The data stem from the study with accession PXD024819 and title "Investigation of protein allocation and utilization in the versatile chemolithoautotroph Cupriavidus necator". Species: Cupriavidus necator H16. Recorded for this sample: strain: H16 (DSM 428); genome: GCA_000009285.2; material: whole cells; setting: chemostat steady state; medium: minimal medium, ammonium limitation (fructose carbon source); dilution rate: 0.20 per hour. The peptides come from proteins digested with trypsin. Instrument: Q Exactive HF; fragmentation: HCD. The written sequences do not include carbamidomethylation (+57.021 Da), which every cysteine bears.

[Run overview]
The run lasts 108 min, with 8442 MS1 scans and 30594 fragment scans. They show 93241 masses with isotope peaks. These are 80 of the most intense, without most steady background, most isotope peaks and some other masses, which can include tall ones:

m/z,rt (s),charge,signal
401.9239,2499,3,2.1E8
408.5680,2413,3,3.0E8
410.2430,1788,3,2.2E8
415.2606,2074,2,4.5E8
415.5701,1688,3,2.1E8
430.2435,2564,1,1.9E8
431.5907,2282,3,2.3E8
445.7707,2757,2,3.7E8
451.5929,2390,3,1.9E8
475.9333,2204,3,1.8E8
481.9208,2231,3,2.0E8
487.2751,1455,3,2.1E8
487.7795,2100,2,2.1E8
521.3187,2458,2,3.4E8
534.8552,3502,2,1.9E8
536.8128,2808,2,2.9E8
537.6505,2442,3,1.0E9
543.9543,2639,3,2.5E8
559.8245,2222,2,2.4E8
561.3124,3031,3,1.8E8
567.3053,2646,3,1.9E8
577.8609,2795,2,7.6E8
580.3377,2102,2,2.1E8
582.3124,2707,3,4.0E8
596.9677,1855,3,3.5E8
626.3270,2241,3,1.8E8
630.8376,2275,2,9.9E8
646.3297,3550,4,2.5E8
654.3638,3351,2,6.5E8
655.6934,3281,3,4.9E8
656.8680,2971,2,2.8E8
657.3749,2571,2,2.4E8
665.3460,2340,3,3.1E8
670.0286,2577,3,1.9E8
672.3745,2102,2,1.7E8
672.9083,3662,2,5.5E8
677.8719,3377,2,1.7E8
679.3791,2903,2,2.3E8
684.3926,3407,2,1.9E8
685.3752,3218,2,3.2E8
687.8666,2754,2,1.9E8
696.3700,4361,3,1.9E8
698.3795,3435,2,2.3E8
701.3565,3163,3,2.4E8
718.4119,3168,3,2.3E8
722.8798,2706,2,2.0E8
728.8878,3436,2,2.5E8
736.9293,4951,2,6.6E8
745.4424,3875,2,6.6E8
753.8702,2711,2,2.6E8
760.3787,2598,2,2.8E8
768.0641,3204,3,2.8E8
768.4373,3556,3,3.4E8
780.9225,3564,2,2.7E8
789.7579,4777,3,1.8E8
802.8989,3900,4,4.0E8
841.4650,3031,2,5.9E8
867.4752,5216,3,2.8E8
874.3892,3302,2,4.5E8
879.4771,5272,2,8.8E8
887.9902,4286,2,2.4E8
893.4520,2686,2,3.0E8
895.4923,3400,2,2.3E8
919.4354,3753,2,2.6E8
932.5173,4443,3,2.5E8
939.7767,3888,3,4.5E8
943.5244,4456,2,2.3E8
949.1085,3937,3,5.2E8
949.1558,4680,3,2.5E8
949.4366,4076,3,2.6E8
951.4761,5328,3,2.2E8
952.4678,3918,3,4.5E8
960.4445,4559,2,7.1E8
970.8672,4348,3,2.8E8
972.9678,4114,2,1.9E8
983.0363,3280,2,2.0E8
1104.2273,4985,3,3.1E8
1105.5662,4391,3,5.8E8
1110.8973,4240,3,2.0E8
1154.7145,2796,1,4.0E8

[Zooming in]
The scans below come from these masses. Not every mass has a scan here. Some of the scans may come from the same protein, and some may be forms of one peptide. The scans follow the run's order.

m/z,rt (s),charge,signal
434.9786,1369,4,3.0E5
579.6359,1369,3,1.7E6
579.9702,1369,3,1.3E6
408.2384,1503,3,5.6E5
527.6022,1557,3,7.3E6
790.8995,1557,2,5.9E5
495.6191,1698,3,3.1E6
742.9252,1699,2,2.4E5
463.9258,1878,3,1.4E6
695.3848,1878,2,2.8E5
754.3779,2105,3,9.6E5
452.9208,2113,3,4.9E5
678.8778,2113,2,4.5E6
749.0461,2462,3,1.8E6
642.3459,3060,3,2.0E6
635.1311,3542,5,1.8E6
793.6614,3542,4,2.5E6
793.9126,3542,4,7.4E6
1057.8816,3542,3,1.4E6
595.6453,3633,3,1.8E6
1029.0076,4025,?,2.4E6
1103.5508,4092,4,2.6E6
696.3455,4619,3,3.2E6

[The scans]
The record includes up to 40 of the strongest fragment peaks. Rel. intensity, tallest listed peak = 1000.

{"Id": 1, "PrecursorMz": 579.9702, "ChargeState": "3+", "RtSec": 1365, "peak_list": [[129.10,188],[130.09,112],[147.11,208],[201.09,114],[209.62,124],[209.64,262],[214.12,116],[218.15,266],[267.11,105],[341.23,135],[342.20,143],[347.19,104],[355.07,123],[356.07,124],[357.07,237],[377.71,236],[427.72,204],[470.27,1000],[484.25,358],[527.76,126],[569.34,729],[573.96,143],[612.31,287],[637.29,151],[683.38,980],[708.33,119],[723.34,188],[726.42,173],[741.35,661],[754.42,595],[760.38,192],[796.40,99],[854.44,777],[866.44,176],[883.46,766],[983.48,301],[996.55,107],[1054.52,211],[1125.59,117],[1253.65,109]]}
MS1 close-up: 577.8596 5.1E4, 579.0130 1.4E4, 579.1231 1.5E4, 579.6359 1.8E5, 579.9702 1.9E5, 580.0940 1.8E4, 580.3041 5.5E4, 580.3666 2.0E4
What each peak is:
ion	m/z
y1-H2O+	129.10
y1-NH3+	130.09
y1+	147.11
internal AE	201.09
internal VN	214.12
y2+	218.15
internal HE	267.11
b3+	341.23
b6++	342.20
y3+	347.19
b7++	377.71
y7++	427.72
b4+	470.27
y4+	484.25
y9++	527.76
b5+	569.34
precursor-NH3+++	573.96
y5+	612.31
b6+	683.38
y6-H2O+	723.34
a7+	726.42
y6+	741.35
b7+	754.42
b13++	760.38
y7+	854.44
b8-NH3+	866.44
b8+	883.46
y8+	983.48
b9+	996.55
y9+	1054.52
b10+	1125.59
b11+	1253.65
Candidate: RLAEVNAELEQHEAK as its M+1 isotope [almost certain]

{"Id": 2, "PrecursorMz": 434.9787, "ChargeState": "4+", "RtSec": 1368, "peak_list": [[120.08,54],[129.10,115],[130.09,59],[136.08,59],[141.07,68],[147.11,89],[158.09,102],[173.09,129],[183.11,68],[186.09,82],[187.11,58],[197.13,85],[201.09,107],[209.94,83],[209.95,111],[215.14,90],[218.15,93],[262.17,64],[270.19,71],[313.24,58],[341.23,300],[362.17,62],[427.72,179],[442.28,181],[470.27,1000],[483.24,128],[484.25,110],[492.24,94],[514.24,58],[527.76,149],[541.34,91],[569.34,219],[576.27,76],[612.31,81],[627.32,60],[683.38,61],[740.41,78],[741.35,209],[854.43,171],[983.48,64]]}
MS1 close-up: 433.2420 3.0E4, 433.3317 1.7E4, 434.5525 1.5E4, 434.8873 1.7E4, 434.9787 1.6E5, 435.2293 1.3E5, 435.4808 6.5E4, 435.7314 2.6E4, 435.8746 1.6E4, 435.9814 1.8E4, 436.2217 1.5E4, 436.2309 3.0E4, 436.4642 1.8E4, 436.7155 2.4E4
What each peak is:
ion	m/z
y1-H2O+	129.10
y1-NH3+	130.09
y1+	147.11
internal NA-CO	158.09
internal AE-CO	173.09
internal NA	186.09
internal AE	201.09
y2+	218.15
b2+	270.19
a3+	313.24
b3+	341.23
y6-H2O++	362.17
y7++	427.72
a4+	442.28
b4+	470.27
y8-H2O++	483.24
y4+	484.25
y8++	492.24
y9++	527.76
a5+	541.34
b5+	569.34
y10-NH3++	576.27
y5+	612.31
b6+	683.38
y6+	741.35
y7+	854.43
y8+	983.48
Candidate: RLAEVNAELEQHEAK [almost certain]

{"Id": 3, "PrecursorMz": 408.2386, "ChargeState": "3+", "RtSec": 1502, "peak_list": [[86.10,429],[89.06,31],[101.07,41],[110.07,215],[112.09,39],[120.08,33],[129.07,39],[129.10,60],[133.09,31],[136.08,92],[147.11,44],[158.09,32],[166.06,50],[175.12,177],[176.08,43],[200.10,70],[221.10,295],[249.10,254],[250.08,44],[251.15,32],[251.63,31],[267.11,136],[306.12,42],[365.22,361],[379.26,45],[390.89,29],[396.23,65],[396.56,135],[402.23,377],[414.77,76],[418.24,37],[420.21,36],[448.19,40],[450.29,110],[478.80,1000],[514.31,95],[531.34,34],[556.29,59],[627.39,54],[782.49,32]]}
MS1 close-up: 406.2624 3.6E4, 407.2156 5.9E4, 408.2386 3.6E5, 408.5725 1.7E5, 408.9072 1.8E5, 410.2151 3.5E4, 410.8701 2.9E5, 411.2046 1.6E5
What each peak is:
ion	m/z
immonium L/I	86.10
internal GA-CO	101.07
immonium H	110.07
immonium R-NH3	112.09
internal GA	129.07
y1-NH3+	158.09
y1+	175.12
internal GAA	200.10
b2-H2O+	249.10
b2+	267.11
b3-H2O+	306.12
y10+++	365.22
y6++	379.26
precursor-H2O+++	402.23
y7++	414.77
b5-H2O+	448.19
y8++	450.29
y9++	478.80
y4-NH3+	514.31
y4+	531.34
y5-NH3+	627.39
Candidate: EHGAALLSLRR [almost certain]

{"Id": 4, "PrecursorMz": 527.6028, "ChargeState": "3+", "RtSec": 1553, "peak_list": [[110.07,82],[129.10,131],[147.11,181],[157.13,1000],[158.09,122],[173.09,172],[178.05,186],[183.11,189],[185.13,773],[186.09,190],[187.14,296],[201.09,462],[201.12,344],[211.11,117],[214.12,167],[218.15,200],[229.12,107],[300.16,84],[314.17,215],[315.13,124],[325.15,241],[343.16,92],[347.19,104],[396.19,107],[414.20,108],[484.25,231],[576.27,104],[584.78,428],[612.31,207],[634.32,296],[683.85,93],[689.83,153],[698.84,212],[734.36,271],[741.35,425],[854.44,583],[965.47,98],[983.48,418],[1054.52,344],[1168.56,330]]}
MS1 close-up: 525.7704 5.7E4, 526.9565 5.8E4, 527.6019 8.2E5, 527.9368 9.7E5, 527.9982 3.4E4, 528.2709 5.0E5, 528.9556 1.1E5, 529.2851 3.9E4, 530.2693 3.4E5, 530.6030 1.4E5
Against scan 2, the neutral mass is about 156.10 Da lighter. Shared peaks include scan 2's y1+, y2+, y4+, y5+, y6+, y7+ and y8+. Shifted by that mass: scan 2's b3+ to 185.13 (b2+ here), b4+ to 314.17 (b3+ here).
What each peak is:
ion	m/z
immonium H	110.07
y1-H2O+	129.10
y1+	147.11
a2+	157.13
internal NA-CO	158.09
internal AE-CO	173.09
b2+	185.13
internal NA	186.09
internal AE	201.09
y2-NH3+	201.12
internal EV-H2O	211.11
internal VN	214.12
y2+	218.15
internal EV	229.12
internal AEV	300.16
b3+	314.17
internal NAE	315.13
internal EVN-H2O	325.15
internal EVN	343.16
y3+	347.19
internal AEVN	414.20
y4+	484.25
y10-NH3++	576.27
y10++	584.78
y5+	612.31
y11++	634.32
y12-H2O++	689.83
y12++	698.84
y13++	734.36
y6+	741.35
y7+	854.44
y8-H2O+	965.47
y8+	983.48
y9+	1054.52
y10+	1168.56
Candidate: LAEVNAELEQHEAK [almost certain]

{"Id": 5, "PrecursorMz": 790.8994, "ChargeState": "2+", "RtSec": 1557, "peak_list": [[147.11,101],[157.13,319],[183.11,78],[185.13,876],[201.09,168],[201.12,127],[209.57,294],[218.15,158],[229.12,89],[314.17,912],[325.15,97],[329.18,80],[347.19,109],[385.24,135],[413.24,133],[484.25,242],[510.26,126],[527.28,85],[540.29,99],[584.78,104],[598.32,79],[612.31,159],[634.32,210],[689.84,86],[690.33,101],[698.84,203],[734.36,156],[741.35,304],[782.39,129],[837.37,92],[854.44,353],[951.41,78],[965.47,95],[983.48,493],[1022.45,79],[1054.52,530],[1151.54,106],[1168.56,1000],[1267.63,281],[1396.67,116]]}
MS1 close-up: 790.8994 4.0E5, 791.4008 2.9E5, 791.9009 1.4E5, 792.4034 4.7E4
The same neutral mass as scan 4, at another charge and at about the same time. Recurring here: scan 4's y7+, y8+, y9+, y10+, y10++, y11++, y12++ and y13++.
What each peak is:
ion	m/z
y1+	147.11
a2+	157.13
b2+	185.13
internal AE	201.09
y2-NH3+	201.12
y2+	218.15
internal EV	229.12
b3+	314.17
y3-H2O+	329.18
y3+	347.19
a4+	385.24
b4+	413.24
y4+	484.25
b5-NH3+	510.26
b5+	527.28
y10++	584.78
b6+	598.32
y5+	612.31
y11++	634.32
y12-H2O++	689.84
y12-NH3++	690.33
y12++	698.84
y13++	734.36
y6+	741.35
precursor-NH3++	782.39
y7+	854.44
y8-H2O+	965.47
y8+	983.48
y9+	1054.52
y10-NH3+	1151.54
y10+	1168.56
y11+	1267.63
y12+	1396.67
Candidate: LAEVNAELEQHEAK [almost certain]

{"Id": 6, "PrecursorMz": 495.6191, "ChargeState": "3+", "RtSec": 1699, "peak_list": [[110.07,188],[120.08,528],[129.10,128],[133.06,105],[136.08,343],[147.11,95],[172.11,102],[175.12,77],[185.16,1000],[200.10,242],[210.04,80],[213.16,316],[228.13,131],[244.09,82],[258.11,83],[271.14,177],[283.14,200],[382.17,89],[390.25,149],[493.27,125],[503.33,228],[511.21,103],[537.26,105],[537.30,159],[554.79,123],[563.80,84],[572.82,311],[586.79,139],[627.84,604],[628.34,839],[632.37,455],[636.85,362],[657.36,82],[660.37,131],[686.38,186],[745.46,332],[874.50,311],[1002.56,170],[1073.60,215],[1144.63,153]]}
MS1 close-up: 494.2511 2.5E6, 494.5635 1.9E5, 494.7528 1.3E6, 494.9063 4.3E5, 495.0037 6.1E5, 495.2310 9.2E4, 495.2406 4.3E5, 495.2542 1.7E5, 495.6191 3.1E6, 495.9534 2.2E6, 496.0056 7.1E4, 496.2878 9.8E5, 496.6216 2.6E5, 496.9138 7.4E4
What each peak is:
ion	m/z
y1-H2O+	129.10
y1+	147.11
internal QA-CO	172.11
a2+	185.16
internal QA	200.10
b2+	213.16
internal VQ	228.13
internal QE	258.11
internal QAA	271.14
y3+	390.25
y8-NH3++	493.27
y4+	503.33
y9++	537.30
y10++	572.82
y11-H2O++	627.84
y11-NH3++	628.34
y5+	632.37
y11++	636.85
y12++	686.38
y6+	745.46
y7+	874.50
y8+	1002.56
y9+	1073.60
y10+	1144.63
Candidate: IVQAAQEIELSRK [almost certain]

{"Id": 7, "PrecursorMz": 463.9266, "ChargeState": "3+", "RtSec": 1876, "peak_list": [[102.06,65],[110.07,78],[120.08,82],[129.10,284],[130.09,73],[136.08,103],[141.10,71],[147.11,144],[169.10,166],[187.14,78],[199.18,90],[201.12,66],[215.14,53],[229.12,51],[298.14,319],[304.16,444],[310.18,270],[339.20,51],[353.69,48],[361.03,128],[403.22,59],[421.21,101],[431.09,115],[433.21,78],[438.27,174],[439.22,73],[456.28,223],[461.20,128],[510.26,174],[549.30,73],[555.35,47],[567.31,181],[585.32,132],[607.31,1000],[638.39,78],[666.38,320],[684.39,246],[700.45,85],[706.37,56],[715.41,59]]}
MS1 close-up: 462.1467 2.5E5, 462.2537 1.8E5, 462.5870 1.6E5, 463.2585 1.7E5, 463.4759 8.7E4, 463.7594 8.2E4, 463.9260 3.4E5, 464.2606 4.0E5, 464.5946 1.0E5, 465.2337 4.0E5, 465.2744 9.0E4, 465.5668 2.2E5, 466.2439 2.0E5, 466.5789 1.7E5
What each peak is:
ion	m/z
a1+	102.06
y1-H2O+	129.10
y1-NH3+	130.09
immonium Y	136.08
internal PA-CO	141.10
y1+	147.11
internal PA	169.10
a2+	201.12
b2+	229.12
internal PAE	298.14
y5++	304.16
y2+	310.18
b3-H2O+	339.20
y3-H2O+	421.21
b4-H2O+	438.27
y3+	439.22
b4+	456.28
internal PAEY	461.20
y4+	510.26
b5-H2O+	567.31
b5+	585.32
y5+	607.31
b6-H2O+	666.38
b6+	684.39
y6+	706.37
Candidate: EVKVEVVPAEYK [almost certain]

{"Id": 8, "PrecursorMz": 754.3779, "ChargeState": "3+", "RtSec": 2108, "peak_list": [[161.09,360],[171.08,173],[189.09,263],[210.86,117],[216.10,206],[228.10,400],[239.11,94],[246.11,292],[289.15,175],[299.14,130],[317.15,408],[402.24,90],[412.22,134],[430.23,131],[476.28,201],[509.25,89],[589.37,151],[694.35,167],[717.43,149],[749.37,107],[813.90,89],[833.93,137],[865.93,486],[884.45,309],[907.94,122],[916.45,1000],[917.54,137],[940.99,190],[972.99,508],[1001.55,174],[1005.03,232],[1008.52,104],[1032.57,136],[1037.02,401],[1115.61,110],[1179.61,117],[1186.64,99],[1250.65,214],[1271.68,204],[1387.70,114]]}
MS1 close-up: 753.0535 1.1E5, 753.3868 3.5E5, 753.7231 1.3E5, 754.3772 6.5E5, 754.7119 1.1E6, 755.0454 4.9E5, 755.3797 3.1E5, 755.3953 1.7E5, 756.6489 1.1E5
What each peak is:
ion	m/z
a2+	161.09
b2-H2O+	171.08
b2+	189.09
internal SQ	216.10
b3-H2O+	228.10
b3+	246.11
a4+	289.15
b4-H2O+	299.14
b4+	317.15
a5+	402.24
b5-H2O+	412.22
b5+	430.23
y4+	476.28
y5+	589.37
y12++	694.35
y6+	717.43
y13-H2O++	749.37
y14-NH3++	813.90
y15-CH4SO++	833.93
y15++	865.93
y16-CH4SO++	884.45
y16-NH3++	907.94
y16++	916.45
y8+	917.54
y17-CH4SO++	940.99
y17++	972.99
y19-CH4SO++	1005.03
y18++	1008.52
y9+	1032.57
y19++	1037.02
y10-CH4SO+	1115.61
y10+	1179.61
y11-CH4SO+	1186.64
y11+	1250.65
y12+	1387.70
Candidate: TSGALTSQQHAM[Oxidation]DSLQLSITR [almost certain]

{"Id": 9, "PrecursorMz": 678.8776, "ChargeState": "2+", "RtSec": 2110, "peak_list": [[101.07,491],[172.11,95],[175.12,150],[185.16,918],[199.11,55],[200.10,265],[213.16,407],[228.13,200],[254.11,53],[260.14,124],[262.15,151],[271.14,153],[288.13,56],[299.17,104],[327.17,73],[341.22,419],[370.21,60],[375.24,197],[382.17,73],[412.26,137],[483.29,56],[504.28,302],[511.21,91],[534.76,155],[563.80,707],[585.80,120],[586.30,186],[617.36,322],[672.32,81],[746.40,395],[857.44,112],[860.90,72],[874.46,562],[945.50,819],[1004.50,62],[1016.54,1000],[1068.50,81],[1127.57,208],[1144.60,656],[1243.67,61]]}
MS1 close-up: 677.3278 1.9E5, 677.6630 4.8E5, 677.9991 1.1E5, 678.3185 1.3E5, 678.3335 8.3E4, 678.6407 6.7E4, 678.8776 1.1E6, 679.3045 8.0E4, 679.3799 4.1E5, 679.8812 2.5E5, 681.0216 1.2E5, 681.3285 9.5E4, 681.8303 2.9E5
Against scan 6, this peptide measures about 128.09 Da lighter. Shared peaks include that scan's b2+. Shifted by that mass: scan 6's y3+ to 262.15 (y2+ here), y4+ to 375.24 (y3+ here), y5+ to 504.28 (y4+ here), y6+ to 617.36 (y5+ here), y7+ to 746.40 (y6+ here).
What each peak is:
ion	m/z
immonium Q	101.07
internal QA-CO	172.11
y1+	175.12
a2+	185.16
internal QA	200.10
b2+	213.16
internal VQ	228.13
y2+	262.15
internal QAA	271.14
internal VQA	299.17
b3+	341.22
internal VQAA	370.21
y3+	375.24
b4+	412.26
b5+	483.29
y4+	504.28
y10-H2O++	563.80
y5+	617.36
y6+	746.40
y7-NH3+	857.44
y7+	874.46
y8+	945.50
y9+	1016.54
y10-NH3+	1127.57
y10+	1144.60
y11+	1243.67
Candidate: IVQAAQEIELSR [almost certain]

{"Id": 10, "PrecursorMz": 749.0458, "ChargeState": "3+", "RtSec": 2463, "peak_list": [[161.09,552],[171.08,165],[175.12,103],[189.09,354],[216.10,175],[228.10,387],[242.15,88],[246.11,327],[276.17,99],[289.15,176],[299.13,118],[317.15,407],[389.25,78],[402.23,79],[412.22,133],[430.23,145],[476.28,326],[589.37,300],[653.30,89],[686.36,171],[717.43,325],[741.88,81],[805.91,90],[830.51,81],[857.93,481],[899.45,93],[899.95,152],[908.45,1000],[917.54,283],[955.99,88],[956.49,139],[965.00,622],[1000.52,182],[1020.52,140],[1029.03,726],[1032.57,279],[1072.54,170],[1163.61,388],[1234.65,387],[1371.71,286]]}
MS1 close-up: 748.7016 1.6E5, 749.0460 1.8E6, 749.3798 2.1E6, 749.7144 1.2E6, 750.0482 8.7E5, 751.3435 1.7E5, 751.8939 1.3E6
Compared with scan 8, this peptide measures about 16.00 Da lighter. The peaks in common include that scan's b3+, b4+, b5+, y4+, y5+, y6+, y8+ and y9+. Shifted by that mass, divided by the ion's charge: that scan's y10+ to 1163.61, y11+ to 1234.65, y12+ to 1371.71, y12++ to 686.36, y15++ to 857.93.
What each peak is:
ion	m/z
a2+	161.09
b2-H2O+	171.08
y1+	175.12
b2+	189.09
internal SQ	216.10
b3-H2O+	228.10
internal LQ	242.15
b3+	246.11
y2+	276.17
a4+	289.15
b4-H2O+	299.13
b4+	317.15
y3+	389.25
a5+	402.23
b5-H2O+	412.22
b5+	430.23
y4+	476.28
y5+	589.37
y12++	686.36
y6+	717.43
y13-NH3++	741.88
y14-NH3++	805.91
y7+	830.51
y15++	857.93
y16-H2O++	899.45
y16-NH3++	899.95
y16++	908.45
y8+	917.54
y17-H2O++	955.99
y17-NH3++	956.49
y17++	965.00
y18++	1000.52
y19-NH3++	1020.52
y19++	1029.03
y9+	1032.57
y20++	1072.54
y10+	1163.61
y11+	1234.65
y12+	1371.71
Candidate: TSGALTSQQHAMDSLQLSITR [almost certain]

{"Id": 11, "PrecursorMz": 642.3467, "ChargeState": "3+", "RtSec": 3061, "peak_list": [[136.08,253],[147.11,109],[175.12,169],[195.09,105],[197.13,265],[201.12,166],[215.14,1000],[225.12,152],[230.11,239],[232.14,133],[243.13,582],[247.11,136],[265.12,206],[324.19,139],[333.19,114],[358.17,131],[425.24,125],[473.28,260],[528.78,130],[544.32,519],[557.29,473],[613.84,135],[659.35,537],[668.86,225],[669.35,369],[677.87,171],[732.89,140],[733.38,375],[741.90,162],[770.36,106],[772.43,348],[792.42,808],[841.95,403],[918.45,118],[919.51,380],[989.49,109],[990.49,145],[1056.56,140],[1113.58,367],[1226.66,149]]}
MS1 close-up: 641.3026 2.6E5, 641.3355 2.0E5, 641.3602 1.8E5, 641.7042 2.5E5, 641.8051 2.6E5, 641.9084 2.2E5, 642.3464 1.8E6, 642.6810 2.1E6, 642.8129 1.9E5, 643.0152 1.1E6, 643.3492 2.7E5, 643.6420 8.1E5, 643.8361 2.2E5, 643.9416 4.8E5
What each peak is:
ion	m/z
y1+	175.12
internal GH	195.09
internal VT	201.12
a2+	215.14
b2-H2O+	225.12
internal TQ	230.11
y2+	232.14
b2+	243.13
b3-H2O+	324.19
internal TQQ	358.17
b4-H2O+	425.24
y5+	473.28
y10++	528.78
y6+	544.32
y11++	557.29
y12++	613.84
y7+	659.35
y13-H2O++	668.86
y13-NH3++	669.35
y13++	677.87
y14-H2O++	732.89
y14-NH3++	733.38
y14++	741.90
y8+	772.43
y15++	792.42
y16++	841.95
y9+	919.51
y10+	1056.56
y11+	1113.58
y12+	1226.66
Candidate: ELVTQQLGHFIDAGAIGR [almost certain]

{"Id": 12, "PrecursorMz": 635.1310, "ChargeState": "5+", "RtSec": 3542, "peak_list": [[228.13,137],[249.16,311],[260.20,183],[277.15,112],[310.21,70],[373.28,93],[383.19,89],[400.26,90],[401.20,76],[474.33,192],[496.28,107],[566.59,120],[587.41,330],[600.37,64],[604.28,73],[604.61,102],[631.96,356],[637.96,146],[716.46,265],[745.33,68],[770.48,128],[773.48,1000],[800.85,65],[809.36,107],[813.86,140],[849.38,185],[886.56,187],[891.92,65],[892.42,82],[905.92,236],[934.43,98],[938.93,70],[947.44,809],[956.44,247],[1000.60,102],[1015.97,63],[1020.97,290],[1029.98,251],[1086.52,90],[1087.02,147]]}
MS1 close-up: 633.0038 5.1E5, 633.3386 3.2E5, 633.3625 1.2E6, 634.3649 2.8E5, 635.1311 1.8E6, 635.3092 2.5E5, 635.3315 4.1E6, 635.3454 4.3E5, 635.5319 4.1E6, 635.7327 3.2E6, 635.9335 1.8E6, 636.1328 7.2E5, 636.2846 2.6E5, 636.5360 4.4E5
What each peak is:
ion	m/z
internal LN	228.13
a2+	249.16
y2+	260.20
b2+	277.15
y3+	373.28
internal DALT	401.20
y4+	474.33
b14+++	566.59
y5+	587.41
b15+++	604.28
b15+++ iso1	604.61
b16+++	637.96
y6+	716.46
y7+	773.48
b13++	813.86
b14++	849.38
y8+	886.56
b15++	905.92
b16-H2O++	947.44
b16++	956.44
y9+	1000.60
b17-H2O++	1020.97
b17++	1029.98
b18++	1086.52
b18++ iso1	1087.02
Candidate: YLQAFHHFSENHDALTFLNLGELTILK [almost certain]

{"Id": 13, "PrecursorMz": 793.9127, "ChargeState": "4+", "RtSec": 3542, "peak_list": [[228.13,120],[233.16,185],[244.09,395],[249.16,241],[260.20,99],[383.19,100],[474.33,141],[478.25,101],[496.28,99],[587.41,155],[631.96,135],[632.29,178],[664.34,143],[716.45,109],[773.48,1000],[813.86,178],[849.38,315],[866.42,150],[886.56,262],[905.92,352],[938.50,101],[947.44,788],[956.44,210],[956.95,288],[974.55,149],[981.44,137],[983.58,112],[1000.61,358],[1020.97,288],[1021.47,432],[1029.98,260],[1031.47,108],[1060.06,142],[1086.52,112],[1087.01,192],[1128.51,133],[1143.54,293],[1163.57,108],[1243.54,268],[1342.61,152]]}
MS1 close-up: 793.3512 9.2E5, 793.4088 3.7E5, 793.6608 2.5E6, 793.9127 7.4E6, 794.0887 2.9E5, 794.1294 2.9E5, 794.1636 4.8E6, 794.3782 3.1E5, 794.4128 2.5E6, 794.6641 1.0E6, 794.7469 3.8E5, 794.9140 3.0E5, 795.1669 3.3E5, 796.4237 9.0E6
What each peak is:
ion	m/z
internal LN	228.13
internal EN	244.09
a2+	249.16
y2+	260.20
y4+	474.33
y5+	587.41
y6+	716.45
y7+	773.48
b13++	813.86
b14++	849.38
y8+	886.56
b15++	905.92
b16-H2O++	947.44
b16++	956.44
b16++ iso1	956.95
y9-NH3+	983.58
y9+	1000.61
b17-H2O++	1020.97
b17-NH3++	1021.47
b17++	1029.98
b18++	1086.52
b18++ iso1	1087.01
b19++	1143.54
Candidate: YLQAFHHFSENHDALTFLNLGELTILK as its M+1 isotope [highly likely]

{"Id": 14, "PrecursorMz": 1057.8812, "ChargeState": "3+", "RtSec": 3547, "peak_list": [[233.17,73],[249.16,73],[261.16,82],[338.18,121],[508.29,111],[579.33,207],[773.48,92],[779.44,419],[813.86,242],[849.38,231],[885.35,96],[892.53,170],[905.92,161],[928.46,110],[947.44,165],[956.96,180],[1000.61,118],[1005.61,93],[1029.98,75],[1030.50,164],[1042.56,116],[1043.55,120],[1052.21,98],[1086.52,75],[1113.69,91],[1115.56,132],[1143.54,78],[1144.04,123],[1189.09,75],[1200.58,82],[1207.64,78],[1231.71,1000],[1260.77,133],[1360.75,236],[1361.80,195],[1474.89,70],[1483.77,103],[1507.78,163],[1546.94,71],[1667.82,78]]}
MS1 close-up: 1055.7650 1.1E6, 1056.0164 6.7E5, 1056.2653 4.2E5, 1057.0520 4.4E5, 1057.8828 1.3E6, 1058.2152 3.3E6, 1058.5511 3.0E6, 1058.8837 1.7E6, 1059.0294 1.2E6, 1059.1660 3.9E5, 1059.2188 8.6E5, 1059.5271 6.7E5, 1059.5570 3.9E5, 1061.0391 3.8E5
Same neutral mass as scan 12, at another charge and at about the same time. Shared peaks include scan 12's b13++, b14++, b15++, b17++, b18++, y7+ and y9+.
What each peak is:
ion	m/z
a2+	249.16
y7+	773.48
b13++	813.86
b14++	849.38
b15++	905.92
b16-H2O++	947.44
y9+	1000.61
b17++	1029.98
precursor-NH3+++	1052.21
b18++	1086.52
y10+	1113.69
b19++	1143.54
b19++ iso1	1144.04
y11+	1260.77
y12+	1361.80
y13+	1474.89
Candidate: YLQAFHHFSENHDALTFLNLGELTILK [highly likely]

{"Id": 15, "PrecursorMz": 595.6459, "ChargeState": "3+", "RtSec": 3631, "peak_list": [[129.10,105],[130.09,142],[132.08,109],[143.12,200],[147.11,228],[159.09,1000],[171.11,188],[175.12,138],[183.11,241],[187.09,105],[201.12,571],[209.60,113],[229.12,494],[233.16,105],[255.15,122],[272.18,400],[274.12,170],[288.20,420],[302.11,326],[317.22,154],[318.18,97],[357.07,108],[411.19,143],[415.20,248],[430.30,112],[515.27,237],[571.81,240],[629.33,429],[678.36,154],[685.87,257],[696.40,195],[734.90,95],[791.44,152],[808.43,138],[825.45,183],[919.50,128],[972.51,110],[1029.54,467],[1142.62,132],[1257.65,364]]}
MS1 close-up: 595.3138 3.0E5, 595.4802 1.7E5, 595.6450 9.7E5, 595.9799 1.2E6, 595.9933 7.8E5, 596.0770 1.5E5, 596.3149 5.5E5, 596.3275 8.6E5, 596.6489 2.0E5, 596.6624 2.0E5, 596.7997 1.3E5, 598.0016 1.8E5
What each peak is:
ion	m/z
y1-H2O+	129.10
y1-NH3+	130.09
internal LG-CO	143.12
y1+	147.11
immonium W	159.09
internal LG	171.11
a2+	201.12
b2+	229.12
internal DW-CO	274.12
internal DW	302.11
y3+	317.22
internal LGF	318.18
b3+	415.20
y4+	430.30
y9++	515.27
y10++	571.81
y11++	629.33
y12++	685.87
y6+	696.40
y7+	825.45
y8+	972.51
y9+	1029.54
y10+	1142.62
y11+	1257.65
Candidate: LDWIDLGFEHEIGIK [almost certain]

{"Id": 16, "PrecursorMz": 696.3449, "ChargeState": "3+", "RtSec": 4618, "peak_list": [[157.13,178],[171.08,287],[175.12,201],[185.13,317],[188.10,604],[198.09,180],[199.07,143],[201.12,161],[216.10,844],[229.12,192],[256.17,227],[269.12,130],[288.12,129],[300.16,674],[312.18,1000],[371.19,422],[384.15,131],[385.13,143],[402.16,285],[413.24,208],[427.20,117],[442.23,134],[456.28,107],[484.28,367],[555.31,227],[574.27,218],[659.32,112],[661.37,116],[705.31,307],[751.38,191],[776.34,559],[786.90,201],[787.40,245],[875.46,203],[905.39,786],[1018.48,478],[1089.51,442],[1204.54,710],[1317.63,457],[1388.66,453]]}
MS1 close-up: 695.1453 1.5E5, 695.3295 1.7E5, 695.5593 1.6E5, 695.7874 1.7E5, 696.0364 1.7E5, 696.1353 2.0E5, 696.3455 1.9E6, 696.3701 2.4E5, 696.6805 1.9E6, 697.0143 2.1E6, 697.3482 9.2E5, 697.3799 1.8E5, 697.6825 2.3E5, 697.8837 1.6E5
What each peak is:
ion	m/z
internal IA-CO	157.13
y1+	175.12
internal IA	185.13
a2+	188.10
b2-H2O+	198.09
b2-NH3+	199.07
internal DI-CO	201.12
b2+	216.10
internal DI	229.12
internal ALA	256.17
b3-H2O+	269.12
internal TAD	288.12
internal ADI	300.16
y2+	312.18
internal ADIA	371.19
b4-H2O+	384.15
b4-NH3+	385.13
b4+	402.16
internal DIAL	413.24
y3+	427.20
y4+	574.27
y11++	659.32
y5+	705.31
y13++	751.38
y14++	786.90
y14++ iso1	787.40
y7+	905.39
y8+	1018.48
y9+	1089.51
y10+	1204.54
y11+	1317.63
y12+	1388.66
Candidate: NTADIALALDALEAMFDHR [almost certain]

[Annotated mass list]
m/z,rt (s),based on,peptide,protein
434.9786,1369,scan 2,RLAEVNAELEQHEAK,PHG338
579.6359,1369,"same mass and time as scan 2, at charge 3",RLAEVNAELEQHEAK,PHG338
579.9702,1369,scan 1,RLAEVNAELEQHEAK as its M+1 isotope,PHG338
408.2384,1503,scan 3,EHGAALLSLRR,PHG338
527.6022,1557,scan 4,LAEVNAELEQHEAK,PHG338
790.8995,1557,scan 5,LAEVNAELEQHEAK,PHG338
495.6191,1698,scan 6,IVQAAQEIELSRK,PHG338
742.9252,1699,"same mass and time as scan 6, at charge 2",IVQAAQEIELSRK,PHG338
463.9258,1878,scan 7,EVKVEVVPAEYK,PHG338
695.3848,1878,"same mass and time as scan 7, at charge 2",EVKVEVVPAEYK,PHG338
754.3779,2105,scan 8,TSGALTSQQHAM[Oxidation]DSLQLSITR,PHG338
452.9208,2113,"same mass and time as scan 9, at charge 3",IVQAAQEIELSR,PHG338
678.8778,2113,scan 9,IVQAAQEIELSR,PHG338
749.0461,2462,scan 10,TSGALTSQQHAMDSLQLSITR,PHG338
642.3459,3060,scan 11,ELVTQQLGHFIDAGAIGR,PHG338
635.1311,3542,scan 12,YLQAFHHFSENHDALTFLNLGELTILK,PHG338
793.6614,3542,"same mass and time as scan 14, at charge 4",YLQAFHHFSENHDALTFLNLGELTILK,PHG338
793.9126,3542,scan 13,YLQAFHHFSENHDALTFLNLGELTILK as its M+1 isotope,PHG338
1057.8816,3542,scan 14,YLQAFHHFSENHDALTFLNLGELTILK,PHG338
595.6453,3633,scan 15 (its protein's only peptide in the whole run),LDWIDLGFEHEIGIK,PHG147 (rests on one peptide)
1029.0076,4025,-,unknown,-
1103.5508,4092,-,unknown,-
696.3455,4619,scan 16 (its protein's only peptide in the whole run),NTADIALALDALEAMFDHR,NYN domain-containing protein (Q0K6R7) (rests on one peptide)

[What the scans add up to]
- Scans 1, 2, 3, 4, 5, 6, 7, 8, 9, 10, 11, 12, 13 and 14: 9 peptides of Chromosome partition protein Smc (PHG338, Q7WX04). These scans cover residues 24-54, 114-140, 233-253, 276-287, 313-327 and 363-373 of its 388 residues.